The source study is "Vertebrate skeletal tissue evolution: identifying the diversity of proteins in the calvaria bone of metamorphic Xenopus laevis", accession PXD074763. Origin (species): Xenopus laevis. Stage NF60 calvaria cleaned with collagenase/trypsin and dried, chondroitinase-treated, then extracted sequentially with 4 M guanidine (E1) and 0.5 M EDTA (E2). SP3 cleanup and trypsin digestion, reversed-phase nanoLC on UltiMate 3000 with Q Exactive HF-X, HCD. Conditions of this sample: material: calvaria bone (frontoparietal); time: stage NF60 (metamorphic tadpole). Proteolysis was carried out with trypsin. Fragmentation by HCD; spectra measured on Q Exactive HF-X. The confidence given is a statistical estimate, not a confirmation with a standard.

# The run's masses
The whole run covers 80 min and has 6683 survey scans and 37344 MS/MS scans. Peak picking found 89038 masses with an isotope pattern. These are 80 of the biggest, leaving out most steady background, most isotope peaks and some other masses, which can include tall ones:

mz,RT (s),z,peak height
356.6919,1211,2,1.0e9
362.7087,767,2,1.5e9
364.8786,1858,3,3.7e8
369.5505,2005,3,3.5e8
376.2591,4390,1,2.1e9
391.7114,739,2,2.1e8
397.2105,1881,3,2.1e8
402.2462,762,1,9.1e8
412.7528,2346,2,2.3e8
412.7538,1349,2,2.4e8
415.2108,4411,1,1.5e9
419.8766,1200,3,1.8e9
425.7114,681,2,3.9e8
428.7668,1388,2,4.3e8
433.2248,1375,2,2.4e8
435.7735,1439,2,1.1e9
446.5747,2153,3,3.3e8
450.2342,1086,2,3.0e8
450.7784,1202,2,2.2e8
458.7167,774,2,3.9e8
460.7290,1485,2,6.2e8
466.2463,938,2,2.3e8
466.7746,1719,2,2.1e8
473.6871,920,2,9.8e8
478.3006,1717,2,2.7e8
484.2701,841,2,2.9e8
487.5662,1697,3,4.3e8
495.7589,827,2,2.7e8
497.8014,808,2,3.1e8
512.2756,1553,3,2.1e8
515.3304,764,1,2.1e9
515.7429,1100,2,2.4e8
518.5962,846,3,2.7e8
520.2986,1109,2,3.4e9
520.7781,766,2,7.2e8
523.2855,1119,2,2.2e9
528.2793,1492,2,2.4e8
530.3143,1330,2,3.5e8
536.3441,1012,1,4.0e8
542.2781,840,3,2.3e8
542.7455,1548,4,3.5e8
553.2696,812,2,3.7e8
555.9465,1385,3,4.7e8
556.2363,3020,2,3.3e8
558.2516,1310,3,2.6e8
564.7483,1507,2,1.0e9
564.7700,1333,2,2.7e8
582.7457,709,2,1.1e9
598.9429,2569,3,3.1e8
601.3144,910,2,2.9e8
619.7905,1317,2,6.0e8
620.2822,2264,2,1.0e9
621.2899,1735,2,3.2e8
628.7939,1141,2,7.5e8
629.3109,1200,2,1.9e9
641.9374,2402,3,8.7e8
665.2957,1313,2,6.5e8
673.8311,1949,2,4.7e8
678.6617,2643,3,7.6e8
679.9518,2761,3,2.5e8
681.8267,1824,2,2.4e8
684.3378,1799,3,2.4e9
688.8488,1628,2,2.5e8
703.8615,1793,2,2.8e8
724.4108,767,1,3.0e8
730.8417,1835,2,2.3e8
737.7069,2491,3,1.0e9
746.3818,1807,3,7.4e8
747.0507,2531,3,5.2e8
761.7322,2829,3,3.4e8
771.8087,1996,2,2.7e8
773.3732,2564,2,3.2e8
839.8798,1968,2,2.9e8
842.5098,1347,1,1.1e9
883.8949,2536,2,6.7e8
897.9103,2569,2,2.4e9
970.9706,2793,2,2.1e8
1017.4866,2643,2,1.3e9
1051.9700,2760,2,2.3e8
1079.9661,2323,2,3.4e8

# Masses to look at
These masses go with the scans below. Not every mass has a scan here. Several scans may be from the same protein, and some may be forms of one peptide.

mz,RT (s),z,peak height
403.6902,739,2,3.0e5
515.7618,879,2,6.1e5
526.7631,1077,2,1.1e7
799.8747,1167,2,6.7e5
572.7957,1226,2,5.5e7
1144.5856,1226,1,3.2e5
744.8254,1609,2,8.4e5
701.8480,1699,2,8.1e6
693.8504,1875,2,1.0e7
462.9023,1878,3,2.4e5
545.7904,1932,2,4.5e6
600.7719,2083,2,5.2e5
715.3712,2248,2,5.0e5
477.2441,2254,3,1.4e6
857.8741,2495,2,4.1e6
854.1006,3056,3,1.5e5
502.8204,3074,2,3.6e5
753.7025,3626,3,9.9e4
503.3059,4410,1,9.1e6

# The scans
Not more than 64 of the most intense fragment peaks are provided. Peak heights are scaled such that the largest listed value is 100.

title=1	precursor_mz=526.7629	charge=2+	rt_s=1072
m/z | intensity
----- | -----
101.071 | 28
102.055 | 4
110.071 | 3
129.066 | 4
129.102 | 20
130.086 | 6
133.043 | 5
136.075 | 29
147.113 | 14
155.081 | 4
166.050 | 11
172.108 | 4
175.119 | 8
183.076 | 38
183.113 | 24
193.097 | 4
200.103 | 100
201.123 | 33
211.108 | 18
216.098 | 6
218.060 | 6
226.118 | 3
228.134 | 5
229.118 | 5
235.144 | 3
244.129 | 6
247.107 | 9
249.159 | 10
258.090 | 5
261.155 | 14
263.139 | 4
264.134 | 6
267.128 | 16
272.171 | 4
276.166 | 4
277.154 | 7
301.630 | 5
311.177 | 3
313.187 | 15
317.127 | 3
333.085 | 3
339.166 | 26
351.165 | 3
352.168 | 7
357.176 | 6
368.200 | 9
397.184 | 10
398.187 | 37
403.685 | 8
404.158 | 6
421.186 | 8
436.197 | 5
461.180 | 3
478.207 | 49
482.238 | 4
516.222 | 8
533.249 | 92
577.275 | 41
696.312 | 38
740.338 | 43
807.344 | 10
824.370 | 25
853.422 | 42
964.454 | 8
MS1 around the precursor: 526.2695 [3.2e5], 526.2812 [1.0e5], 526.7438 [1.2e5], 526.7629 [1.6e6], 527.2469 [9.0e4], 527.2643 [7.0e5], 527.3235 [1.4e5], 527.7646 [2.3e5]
Candidates:
1) AQLYVGC[Carbamidomethyl]NK - 0.99
Source protein: Thrombospondin-1 (thbs1, P35448)
Peak annotations: y1 (147.11), y2 (261.16), y3 (421.19), y4 (478.21), y5 (577.28), y6 (740.34), y7 (853.42), b2 (200.10), b3 (313.19), y1-18 (129.10), y1-17 (130.09), y2-17 (244.13), y3-17 (404.16), y4-17 (461.18), y8-17 (964.45), b2-17 (183.08), a2 (172.11), int GC[Carbamidomethyl] (218.06), int YV-28 (235.14), int LY-28 (249.16), int YV (263.14), int LY (277.15), int VGC[Carbamidomethyl] (317.13), imm. Q (101.07), imm. C(cam) (133.04), imm. Y (136.08)

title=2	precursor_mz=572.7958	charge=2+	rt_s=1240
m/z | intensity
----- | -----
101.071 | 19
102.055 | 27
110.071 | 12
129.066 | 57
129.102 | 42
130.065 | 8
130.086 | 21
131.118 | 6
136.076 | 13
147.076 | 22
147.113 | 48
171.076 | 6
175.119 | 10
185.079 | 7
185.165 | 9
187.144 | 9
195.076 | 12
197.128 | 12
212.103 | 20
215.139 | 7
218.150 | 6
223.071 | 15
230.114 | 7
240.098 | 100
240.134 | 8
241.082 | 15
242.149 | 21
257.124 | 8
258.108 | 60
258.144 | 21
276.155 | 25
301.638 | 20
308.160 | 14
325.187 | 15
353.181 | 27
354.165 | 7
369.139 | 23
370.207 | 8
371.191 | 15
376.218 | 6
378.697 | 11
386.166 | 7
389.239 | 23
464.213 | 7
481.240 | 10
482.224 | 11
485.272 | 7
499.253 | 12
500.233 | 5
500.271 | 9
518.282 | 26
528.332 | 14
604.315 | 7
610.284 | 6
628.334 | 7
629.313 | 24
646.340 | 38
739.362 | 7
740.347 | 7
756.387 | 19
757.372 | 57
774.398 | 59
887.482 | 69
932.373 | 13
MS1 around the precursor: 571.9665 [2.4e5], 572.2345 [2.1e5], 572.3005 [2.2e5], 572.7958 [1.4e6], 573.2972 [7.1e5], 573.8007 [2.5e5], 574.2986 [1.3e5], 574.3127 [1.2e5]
Candidates:
1) EQIQQELEK - 0.99
Source protein: a variant or close relative of Apolipoprotein A-IV (LOC494693, Q640E4)
Peak annotations: y1 (147.11), y2 (276.16), y3 (389.24), y4 (518.28), y5 (646.34), y6 (774.40), y7 (887.48), b2 (258.11), b3 (371.19), b4 (499.25), y1-18 (129.10), y1-17 (130.09), y2-18 (258.14), y4-18 (500.27), y5-18 (628.33), y5-17 (629.31), y6-18 (756.39), y6-17 (757.37), y6-18^2 (378.70), b2-18 (240.10), b2-17 (241.08), b3-18 (353.18), b3-17 (354.17), b4-18 (481.24), b4-17 (482.22), b5-17 (610.28), a1 (102.06), a2 (230.11), int QI (242.15), int QQ (257.12), int QIQ (370.21), int QQE (386.17), int QELE (500.23), imm. Q (101.07)

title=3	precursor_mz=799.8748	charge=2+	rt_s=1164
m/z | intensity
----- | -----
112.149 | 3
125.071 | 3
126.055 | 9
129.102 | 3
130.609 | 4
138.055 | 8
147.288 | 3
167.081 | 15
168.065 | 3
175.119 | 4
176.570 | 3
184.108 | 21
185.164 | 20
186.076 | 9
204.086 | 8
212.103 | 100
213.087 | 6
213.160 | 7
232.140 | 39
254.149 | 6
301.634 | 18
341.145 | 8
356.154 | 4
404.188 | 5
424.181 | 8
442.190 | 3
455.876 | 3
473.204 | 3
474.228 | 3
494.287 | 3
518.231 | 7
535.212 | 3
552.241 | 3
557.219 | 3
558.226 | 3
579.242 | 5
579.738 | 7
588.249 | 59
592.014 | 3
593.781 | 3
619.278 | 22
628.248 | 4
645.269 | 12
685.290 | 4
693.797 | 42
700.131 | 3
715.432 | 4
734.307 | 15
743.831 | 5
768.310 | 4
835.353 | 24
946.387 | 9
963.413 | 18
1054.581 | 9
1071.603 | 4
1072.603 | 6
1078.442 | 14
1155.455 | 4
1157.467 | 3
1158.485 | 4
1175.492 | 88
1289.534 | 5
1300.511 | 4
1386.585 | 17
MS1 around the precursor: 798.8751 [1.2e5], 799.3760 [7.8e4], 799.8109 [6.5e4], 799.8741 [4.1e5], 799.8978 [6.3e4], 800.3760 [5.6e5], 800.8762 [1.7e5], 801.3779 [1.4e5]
Candidates:
1) LVPNPDQTDTNGDGR - 0.99
Source protein: Thrombospondin-1 (thbs1, P35448)
Peak annotations: y1 (175.12), y2 (232.14), y4 (404.19), y5 (518.23), y6 (619.28), y7 (734.31), y8 (835.35), y9 (963.41), y10 (1078.44), y11 (1175.49), y11^2 (588.25), y12 (1289.53), y12^2 (645.27), y13 (1386.59), y13^2 (693.80), b2 (213.16), y9-17 (946.39), y9-18^2 (473.20), y11-18^2 (579.24), y11-17^2 (579.74), y13-17^2 (685.29), a2 (185.16), int PN-28 (184.11), int PN (212.10), int PD (213.09), int PDQ (341.15), int PNPD (424.18), int PDQT (442.19), int PNPDQ (552.24), int PDQTD (557.22)

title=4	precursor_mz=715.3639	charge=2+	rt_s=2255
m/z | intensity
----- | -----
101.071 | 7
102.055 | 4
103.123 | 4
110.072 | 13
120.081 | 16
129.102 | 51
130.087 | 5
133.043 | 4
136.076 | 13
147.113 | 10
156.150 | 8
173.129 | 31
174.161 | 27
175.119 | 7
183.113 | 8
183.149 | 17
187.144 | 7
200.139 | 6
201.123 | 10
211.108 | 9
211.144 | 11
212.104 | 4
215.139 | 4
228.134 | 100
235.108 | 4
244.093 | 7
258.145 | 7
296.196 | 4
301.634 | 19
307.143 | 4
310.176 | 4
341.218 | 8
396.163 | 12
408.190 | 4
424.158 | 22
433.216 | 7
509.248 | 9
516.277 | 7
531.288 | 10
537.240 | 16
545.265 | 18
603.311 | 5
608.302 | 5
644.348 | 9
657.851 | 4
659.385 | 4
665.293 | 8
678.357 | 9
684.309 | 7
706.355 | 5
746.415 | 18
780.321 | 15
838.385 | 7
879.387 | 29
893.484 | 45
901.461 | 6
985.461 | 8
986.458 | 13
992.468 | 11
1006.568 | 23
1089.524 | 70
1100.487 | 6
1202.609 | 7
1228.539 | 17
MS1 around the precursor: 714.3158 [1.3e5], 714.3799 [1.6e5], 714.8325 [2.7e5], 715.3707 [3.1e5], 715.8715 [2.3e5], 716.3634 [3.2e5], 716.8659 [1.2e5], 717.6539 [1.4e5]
Candidates:
1) DGGGHIFSLISNGR - 0.99
Source protein: Thrombospondin-1 (thbs1, P35448)
Peak annotations: y1 (175.12), y4 (433.22), y6 (659.39), y7 (746.42), y8 (893.48), y9 (1006.57), y13^2 (657.85), b5 (424.16), b6 (537.24), b7 (684.31), a5 (396.16), a6 (509.25), precursor-18^2 (706.36), imm. H (110.07), imm. F (120.08)

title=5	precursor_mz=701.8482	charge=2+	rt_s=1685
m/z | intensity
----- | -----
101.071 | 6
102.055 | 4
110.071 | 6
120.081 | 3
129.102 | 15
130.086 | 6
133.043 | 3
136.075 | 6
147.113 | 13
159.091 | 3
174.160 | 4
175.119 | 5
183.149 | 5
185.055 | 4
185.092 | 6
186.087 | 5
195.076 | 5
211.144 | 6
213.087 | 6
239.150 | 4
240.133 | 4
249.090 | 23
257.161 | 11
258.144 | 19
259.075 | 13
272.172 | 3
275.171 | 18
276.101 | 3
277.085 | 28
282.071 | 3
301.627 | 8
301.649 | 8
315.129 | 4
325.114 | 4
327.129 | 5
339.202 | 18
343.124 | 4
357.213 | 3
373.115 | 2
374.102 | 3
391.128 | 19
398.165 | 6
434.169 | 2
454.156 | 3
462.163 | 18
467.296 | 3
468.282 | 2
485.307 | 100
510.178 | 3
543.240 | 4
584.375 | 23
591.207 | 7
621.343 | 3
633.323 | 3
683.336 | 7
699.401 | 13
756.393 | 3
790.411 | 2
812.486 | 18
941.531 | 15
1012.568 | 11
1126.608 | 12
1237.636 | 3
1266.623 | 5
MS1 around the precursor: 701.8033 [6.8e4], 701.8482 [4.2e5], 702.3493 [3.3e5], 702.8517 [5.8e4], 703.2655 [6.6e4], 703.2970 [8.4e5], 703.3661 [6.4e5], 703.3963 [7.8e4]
Candidates:
1) M[Oxidation]ENAELDVPIQK - 0.99
Source protein: Thrombospondin-1 (thbs1, P35448)
Peak annotations: y1 (147.11), y2 (275.17), y4 (485.31), y5 (584.38), y6 (699.40), y7 (812.49), y8 (941.53), y9 (1012.57), y10 (1126.61), b2 (277.09), b3 (391.13), b4 (462.16), b5 (591.21), y1-18 (129.10), y1-17 (130.09), y2-18 (257.16), y2-17 (258.14), y4-18 (467.30), y4-17 (468.28), y11-18 (1237.64), b2-64 (213.09), b2-18 (259.08), b3-64 (327.13), b3-18 (373.12), b3-17 (374.10), b4-64 (398.17), a2 (249.09), a4 (434.17), int PI-28 (183.15), int NA (186.09), int PI (211.14), int ENA (315.13), int PIQ (339.20), imm. Q (101.07), imm. E (102.06)

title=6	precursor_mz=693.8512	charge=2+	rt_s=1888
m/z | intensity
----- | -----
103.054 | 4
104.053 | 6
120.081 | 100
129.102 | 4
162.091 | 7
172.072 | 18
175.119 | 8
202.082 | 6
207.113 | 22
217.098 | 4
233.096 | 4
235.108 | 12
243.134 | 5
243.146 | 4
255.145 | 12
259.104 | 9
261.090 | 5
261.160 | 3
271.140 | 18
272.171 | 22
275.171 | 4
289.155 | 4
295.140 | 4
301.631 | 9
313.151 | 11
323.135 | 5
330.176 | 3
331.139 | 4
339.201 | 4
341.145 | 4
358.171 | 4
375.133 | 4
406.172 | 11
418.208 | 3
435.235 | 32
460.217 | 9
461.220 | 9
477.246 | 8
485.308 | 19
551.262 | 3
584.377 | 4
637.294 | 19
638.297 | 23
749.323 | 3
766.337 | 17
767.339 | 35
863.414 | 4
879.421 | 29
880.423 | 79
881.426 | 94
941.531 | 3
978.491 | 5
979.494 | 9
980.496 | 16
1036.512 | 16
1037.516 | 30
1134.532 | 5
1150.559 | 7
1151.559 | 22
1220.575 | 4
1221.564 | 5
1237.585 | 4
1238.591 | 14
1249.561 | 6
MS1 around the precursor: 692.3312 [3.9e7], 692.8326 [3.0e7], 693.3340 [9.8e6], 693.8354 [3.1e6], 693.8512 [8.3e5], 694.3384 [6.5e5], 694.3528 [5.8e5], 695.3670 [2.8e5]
Relative to scan 5, this peptide measures about 15.99 Da lighter. Shared peaks include that scan's y2, y4, y5 and y8. Shifted by that mass: scan 5's b2 to 261.09, b3 to 375.13.
Candidates:
1) MENAELDVPIQK - 0.90
Source protein: Thrombospondin-1 (thbs1, P35448)
Peak annotations: y2 (275.17), y4 (485.31), y5 (584.38), y8 (941.53), b2 (261.09), b3 (375.13), y1-18 (129.10), a2 (233.10), imm. M (104.05)
Further peaks fit a co-eluting peptide: FSNGVLESDYPR [z=2] - y1 (175.12), b2 (235.11), y2 (272.17), b4 (406.17), y3 (435.24), y5 (637.29), y6 (766.34), y7 (879.42), y8 (978.49)

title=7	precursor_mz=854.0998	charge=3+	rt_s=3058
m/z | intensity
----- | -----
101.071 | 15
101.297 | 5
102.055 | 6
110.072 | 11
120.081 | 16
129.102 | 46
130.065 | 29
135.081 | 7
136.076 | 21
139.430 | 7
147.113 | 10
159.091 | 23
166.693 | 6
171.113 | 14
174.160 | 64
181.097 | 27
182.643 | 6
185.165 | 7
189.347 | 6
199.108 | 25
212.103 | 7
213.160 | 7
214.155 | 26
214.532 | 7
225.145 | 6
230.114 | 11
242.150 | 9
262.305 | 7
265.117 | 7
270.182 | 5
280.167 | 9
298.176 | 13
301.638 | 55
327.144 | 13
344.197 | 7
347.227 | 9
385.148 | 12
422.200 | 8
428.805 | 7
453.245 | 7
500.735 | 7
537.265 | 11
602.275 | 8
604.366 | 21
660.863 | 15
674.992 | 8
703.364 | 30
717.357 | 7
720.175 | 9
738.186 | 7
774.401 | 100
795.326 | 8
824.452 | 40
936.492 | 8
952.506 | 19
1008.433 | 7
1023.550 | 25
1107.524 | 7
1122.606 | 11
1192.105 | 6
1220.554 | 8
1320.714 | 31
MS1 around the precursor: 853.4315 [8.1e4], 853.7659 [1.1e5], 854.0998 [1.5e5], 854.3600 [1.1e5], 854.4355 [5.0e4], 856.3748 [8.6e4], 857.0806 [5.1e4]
Candidates:
1) QITQTYWDTTPTVAQGYSGLSIK with an M+2 precursor - 0.90
Source protein: Thrombospondin-1 (thbs1, P35448)
Peak annotations: y1 (147.11), y3 (347.23), y6 (604.37), y8 (824.45), y9 (952.51), y10 (1023.55), y11 (1122.61), y13 (1320.71), y13^2 (660.86), b2 (242.15), y1-18 (129.10), b4-18 (453.25), b6-18 (717.36), b10-18 (1220.55), a1 (101.07), a2 (214.16), int PTV-18 (280.17), int PTV (298.18), imm. Y (136.08), imm. W (159.09)

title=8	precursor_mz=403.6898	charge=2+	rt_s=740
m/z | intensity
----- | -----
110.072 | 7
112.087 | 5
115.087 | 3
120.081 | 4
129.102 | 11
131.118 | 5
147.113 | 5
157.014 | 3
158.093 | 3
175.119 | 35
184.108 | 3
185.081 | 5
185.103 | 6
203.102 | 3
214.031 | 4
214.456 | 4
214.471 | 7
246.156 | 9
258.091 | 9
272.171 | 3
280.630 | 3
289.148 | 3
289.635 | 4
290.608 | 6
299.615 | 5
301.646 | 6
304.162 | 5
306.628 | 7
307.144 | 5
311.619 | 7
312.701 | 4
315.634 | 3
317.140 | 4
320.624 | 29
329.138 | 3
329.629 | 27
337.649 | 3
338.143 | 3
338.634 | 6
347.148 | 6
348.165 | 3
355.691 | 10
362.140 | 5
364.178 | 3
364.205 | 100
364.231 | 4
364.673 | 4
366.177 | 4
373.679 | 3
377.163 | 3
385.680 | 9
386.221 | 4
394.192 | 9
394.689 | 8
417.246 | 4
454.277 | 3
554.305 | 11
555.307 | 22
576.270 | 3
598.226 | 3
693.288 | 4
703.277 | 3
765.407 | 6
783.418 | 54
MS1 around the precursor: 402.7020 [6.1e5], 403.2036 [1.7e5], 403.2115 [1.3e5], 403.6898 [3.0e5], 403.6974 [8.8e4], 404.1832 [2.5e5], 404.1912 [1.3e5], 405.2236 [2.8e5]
Candidates: no confident match

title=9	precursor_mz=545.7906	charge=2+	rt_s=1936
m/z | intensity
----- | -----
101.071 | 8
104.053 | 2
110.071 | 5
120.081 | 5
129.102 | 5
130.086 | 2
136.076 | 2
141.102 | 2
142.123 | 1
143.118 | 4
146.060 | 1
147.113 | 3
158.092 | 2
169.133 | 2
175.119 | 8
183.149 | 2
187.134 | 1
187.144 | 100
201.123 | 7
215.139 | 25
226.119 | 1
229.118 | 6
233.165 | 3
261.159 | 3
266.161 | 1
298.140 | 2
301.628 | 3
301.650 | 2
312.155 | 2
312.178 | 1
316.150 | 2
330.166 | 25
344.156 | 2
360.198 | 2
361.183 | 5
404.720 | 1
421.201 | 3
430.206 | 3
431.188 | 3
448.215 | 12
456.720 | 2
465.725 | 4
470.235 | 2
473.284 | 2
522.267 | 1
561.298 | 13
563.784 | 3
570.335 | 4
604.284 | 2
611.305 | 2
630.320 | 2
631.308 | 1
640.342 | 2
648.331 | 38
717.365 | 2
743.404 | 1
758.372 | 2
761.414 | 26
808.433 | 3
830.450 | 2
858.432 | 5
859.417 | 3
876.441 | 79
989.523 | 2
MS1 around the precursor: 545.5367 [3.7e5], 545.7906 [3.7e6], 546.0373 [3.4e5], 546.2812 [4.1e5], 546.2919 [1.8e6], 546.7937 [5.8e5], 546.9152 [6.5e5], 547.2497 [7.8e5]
Candidates:
1) TLDLSLSGER - 0.99
Source protein: Thrombospondin-1 (thbs1, P35448)
Peak annotations: y1 (175.12), y3 (361.18), y4 (448.22), y5 (561.30), y6 (648.33), y7 (761.41), y8 (876.44), y9 (989.52), b2 (215.14), b3 (330.17), y1-17 (158.09), y3-17 (344.16), y4-18 (430.21), y4-17 (431.19), y6-18 (630.32), y6-17 (631.31), y7-18 (743.40), y8-18 (858.43), y8-17 (859.42), b3-18 (312.16), a2 (187.14), int LS (201.12), int LD (229.12), int DLS-18 (298.14), int DLS (316.15)

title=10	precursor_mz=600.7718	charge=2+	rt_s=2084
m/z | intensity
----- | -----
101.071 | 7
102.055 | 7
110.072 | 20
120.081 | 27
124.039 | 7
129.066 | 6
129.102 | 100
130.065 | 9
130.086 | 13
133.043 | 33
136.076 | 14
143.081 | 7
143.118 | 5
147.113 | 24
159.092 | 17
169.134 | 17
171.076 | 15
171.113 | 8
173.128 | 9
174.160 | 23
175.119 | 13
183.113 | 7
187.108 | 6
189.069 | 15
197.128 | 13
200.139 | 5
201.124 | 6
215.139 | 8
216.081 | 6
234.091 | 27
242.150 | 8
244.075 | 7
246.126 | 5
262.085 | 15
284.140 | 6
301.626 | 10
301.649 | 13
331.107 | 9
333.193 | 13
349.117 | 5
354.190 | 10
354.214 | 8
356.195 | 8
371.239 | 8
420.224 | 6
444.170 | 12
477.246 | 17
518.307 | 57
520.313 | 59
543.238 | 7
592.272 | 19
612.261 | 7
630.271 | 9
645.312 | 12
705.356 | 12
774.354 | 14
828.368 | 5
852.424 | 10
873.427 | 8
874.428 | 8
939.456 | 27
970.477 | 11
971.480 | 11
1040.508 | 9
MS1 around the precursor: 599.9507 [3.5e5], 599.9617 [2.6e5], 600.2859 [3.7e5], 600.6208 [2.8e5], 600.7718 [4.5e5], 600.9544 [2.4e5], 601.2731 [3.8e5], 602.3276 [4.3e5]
Candidates:
1) C[Carbamidomethyl]TSFIDGSWK - 0.99
Source protein: Thrombospondin-1 (thbs1, P35448)
Peak annotations: y1 (147.11), y2 (333.19), y3 (420.22), y4 (477.25), y5 (592.27), y6 (705.36), y7 (852.42), y8 (939.46), y9 (1040.51), b2 (262.09), b3 (349.12), y1-18 (129.10), y1-17 (130.09), b2-18 (244.08), b3-18 (331.11), a1 (133.04), a2 (234.09), imm. F (120.08), imm. W (159.09)

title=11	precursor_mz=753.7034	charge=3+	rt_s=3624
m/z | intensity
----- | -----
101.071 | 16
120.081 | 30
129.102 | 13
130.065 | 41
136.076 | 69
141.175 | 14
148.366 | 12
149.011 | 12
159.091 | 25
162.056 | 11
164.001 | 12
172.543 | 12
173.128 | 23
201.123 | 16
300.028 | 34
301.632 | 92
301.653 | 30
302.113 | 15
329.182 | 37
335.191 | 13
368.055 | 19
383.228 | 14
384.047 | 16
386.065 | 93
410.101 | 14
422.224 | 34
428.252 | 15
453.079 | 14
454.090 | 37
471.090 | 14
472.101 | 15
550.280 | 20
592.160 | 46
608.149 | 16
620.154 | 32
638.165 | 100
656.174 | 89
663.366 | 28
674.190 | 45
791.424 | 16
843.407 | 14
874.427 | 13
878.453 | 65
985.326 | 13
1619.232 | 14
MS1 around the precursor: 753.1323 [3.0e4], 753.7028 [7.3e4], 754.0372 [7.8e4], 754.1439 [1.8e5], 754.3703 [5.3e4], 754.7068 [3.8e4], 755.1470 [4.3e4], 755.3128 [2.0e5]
Candidates:
1) TVQVAN[Deamidated]GFWDYVSQLQSSTK - 0.90
Source protein: Apolipoprotein A-IV (LOC494693, Q640E4)
Peak annotations: y3 (335.19), y4 (422.22), y5 (550.28), y6 (663.37), y7 (791.42), y8 (878.45), b2 (201.12), b3 (329.18), b4 (428.25), y1-18 (129.10), a2 (173.13), imm. Q (101.07), imm. F (120.08), imm. Y (136.08), imm. W (159.09)

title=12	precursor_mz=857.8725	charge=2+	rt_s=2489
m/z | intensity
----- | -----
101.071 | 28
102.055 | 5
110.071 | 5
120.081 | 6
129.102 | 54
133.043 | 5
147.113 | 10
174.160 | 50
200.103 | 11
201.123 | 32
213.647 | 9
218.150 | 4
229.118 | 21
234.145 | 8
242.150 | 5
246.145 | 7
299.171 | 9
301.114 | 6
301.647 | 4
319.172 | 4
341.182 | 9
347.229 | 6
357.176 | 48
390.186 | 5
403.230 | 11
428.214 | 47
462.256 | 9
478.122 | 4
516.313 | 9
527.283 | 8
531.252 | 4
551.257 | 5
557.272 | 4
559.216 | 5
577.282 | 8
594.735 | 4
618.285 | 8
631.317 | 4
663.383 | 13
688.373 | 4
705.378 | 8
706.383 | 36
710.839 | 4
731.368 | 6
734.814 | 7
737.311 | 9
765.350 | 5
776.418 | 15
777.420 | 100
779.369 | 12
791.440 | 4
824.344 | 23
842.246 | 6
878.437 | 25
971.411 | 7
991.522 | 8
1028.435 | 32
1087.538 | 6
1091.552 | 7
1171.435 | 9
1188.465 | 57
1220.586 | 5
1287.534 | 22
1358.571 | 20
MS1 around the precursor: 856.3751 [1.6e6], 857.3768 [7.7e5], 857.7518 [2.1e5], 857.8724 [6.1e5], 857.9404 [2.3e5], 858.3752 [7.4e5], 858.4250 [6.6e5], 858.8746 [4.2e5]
Candidates:
1) DLQAVC[Carbamidomethyl]GFSC[Carbamidomethyl]DDLSK - 0.99
Source protein: Thrombospondin-1 (thbs1, P35448)
Peak annotations: y1 (147.11), y2 (234.15), y3 (347.23), y4 (462.26), y5 (577.28), y6 (737.31), y7 (824.34), y8 (971.41), y9 (1028.44), y10 (1188.47), y10^2 (594.74), y11 (1287.53), y12 (1358.57), b2 (229.12), b3 (357.18), b4 (428.21), b5 (527.28), y1-18 (129.10), y10-17 (1171.44), y13-18^2 (734.81), a2 (201.12), int QA (200.10), int LQ (242.15), int QAV (299.17), int SC[Carbamidomethyl]DD (478.12), imm. Q (101.07), imm. F (120.08), imm. C(cam) (133.04)

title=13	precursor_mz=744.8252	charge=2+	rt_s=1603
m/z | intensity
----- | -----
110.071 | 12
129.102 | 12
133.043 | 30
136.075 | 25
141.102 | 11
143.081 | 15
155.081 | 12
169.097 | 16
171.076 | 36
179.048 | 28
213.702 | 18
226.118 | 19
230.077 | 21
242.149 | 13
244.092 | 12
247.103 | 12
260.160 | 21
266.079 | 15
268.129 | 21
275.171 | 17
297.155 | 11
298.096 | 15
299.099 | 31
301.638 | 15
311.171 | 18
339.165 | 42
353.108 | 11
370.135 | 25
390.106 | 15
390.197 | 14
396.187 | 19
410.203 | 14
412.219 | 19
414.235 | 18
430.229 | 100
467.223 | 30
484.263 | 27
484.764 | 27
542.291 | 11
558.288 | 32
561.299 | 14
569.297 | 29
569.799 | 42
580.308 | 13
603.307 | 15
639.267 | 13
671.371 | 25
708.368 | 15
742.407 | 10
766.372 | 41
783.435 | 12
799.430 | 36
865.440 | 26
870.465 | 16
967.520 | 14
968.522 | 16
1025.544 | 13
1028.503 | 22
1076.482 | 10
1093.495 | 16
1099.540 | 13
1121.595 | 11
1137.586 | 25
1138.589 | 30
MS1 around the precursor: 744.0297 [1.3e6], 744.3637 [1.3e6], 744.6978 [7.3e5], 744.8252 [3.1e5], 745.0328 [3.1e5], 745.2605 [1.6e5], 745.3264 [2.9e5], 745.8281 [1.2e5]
Candidates:
1) DNC[Carbamidomethyl]AYVYNVDQK - 0.99
Source protein: Thrombospondin-1 (thbs1, P35448)
Peak annotations: y2 (275.17), y3 (390.20), y5 (603.31), y6 (766.37), y7 (865.44), y8 (1028.50), y9 (1099.54), b2 (230.08), b3 (390.11), y1-18 (129.10), imm. C(cam) (133.04), imm. Y (136.08)

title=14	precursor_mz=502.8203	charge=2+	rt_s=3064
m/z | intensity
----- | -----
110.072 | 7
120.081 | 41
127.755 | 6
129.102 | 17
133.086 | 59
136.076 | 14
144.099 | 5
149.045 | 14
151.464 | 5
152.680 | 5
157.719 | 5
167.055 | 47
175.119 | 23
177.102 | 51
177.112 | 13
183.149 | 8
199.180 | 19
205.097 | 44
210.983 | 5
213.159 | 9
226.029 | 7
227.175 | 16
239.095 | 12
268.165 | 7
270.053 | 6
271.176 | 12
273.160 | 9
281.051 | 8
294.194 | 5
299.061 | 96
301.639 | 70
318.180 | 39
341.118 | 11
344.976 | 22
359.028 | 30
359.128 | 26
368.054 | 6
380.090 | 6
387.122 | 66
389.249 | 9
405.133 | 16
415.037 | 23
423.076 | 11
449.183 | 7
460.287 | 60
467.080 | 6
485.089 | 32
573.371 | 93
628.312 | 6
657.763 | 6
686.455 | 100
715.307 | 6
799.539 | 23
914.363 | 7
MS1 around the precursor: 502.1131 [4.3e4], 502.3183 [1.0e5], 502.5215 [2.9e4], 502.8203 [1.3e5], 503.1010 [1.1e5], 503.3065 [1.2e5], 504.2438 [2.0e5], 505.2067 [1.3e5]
Candidates:
1) GFILLATLR with an M+1 precursor - 0.99
Source protein: Thrombospondin-1 (thbs1, P35448)
Peak annotations: y1 (175.12), y3 (389.25), y4 (460.29), y5 (573.37), y6 (686.46), y7 (799.54), b2 (205.10), b3 (318.18), y2-17 (271.18), a2 (177.10), imm. F (120.08)

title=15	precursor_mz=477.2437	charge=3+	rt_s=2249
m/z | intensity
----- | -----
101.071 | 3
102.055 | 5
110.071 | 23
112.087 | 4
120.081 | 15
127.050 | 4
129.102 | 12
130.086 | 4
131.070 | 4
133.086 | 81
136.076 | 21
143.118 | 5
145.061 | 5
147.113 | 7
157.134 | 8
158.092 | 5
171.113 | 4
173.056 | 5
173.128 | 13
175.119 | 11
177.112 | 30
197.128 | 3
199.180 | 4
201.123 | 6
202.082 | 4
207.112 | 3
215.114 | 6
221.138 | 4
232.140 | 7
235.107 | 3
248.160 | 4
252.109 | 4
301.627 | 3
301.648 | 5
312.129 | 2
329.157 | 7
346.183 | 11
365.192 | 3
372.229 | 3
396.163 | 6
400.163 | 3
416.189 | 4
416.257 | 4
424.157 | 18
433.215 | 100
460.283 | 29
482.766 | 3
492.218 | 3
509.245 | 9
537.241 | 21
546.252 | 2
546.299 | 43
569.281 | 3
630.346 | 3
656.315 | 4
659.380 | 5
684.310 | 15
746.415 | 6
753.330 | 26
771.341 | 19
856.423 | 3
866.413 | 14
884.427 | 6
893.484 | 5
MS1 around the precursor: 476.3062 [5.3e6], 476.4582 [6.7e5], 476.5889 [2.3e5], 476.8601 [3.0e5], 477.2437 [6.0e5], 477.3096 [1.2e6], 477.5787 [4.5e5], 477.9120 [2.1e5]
The same neutral mass as scan 4, in a different charge state and at about the same time. Recurring here: that scan's b5, b6, b7, y1, y4, y6, y7 and y8.
Candidates:
1) DGGGHIFSLISNGR - 0.99
Source protein: Thrombospondin-1 (thbs1, P35448)
Peak annotations: y1 (175.12), y2 (232.14), y3 (346.18), y4 (433.22), y5 (546.30), y6 (659.38), y7 (746.42), y8 (893.48), b2 (173.06), b5 (424.16), b6 (537.24), b7 (684.31), b8 (771.34), b9 (884.43), y1-17 (158.09), y2-17 (215.11), y3-17 (329.16), y4-17 (416.19), b8-18 (753.33), b9-18 (866.41), a2 (145.06), a3 (202.08), a5 (396.16), a6 (509.25), a7 (656.32), int SL-28 (173.13), int SL (201.12), int FS-28 (207.11), int FS (235.11), int GGH (252.11), int GGHI (365.19), imm. H (110.07), imm. R-17 (112.09), imm. F (120.08)

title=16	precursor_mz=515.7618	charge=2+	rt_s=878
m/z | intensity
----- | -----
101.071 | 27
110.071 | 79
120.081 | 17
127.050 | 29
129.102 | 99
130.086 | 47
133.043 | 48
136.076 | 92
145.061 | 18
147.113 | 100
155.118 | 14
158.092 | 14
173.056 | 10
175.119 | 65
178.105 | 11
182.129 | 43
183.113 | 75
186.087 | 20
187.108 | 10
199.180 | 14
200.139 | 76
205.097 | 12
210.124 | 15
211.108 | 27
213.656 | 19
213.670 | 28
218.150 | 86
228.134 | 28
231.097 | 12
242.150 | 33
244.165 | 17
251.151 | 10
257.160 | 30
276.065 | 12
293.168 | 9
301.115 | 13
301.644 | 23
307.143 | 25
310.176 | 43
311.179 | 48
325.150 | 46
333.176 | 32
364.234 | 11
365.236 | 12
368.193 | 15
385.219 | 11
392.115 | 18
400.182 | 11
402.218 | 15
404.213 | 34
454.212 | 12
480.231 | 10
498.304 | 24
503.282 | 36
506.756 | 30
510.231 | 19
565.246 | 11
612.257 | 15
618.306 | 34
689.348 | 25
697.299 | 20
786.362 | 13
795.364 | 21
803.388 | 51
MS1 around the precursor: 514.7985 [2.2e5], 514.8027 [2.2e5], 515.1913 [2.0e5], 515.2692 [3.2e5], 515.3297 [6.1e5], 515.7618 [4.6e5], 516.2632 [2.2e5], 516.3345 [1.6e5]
Candidates:
1) QVNADVADAK - 0.99
Source protein: Uncharacterized protein (XELAEV_18011433mg, A0A974DMP5)
Peak annotations: y1 (147.11), y2 (218.15), y3 (333.18), y4 (404.21), y5 (503.28), y6 (618.31), y7 (689.35), y8 (803.39), b2 (228.13), y1-18 (129.10), y1-17 (130.09), y8-17 (786.36), b2-18 (210.12), b2-17 (211.11), b3-17 (325.15), b5-18 (510.23), b8-18 (795.36), a1 (101.07), a2 (200.14), precursor-18^2 (506.76), int NAD (301.12), int VNAD (400.18)

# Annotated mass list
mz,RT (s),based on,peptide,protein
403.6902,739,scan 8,unknown,-
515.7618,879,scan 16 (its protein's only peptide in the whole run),QVNADVADAK,Uncharacterized protein (A0A974DMP5) (rests on one peptide)
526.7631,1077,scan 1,AQLYVGC[Carbamidomethyl]NK,thbs1
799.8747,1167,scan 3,LVPNPDQTDTNGDGR,thbs1
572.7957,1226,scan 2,EQIQQELEK,a variant or close relative of Apolipoprotein A-IV (Q640E4)
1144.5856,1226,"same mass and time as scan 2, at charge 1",EQIQQELEK,a variant or close relative of Apolipoprotein A-IV (Q640E4)
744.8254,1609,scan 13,DNC[Carbamidomethyl]AYVYNVDQK,thbs1
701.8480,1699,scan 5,M[Oxidation]ENAELDVPIQK,thbs1
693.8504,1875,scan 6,MENAELDVPIQK,thbs1
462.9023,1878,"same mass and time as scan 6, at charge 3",MENAELDVPIQK,thbs1
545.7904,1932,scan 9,TLDLSLSGER,thbs1
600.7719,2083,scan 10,C[Carbamidomethyl]TSFIDGSWK,thbs1
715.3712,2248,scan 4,DGGGHIFSLISNGR,thbs1
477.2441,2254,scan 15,DGGGHIFSLISNGR,thbs1
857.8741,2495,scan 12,DLQAVC[Carbamidomethyl]GFSC[Carbamidomethyl]DDLSK,thbs1
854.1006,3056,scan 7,QITQTYWDTTPTVAQGYSGLSIK with an M+2 precursor,thbs1
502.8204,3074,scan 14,GFILLATLR with an M+1 precursor,thbs1
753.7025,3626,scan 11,TVQVAN[Deamidated]GFWDYVSQLQSSTK,Apolipoprotein A-IV (Q640E4)
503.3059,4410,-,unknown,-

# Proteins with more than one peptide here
- Scans 1, 3, 4, 5, 6, 7, 9, 10, 12, 13, 14 and 15: 10 peptides of Thrombospondin-1 (thbs1, P35448). These scans cover residues 90-98, 114-127, 130-139, 168-188, 267-281, 565-574, 814-825, 915-929 and 1045-1067 of its 1173 residues.
- Scans 2 and 11: 2 peptides of Apolipoprotein A-IV (LOC494693, Q640E4) or of its close relatives.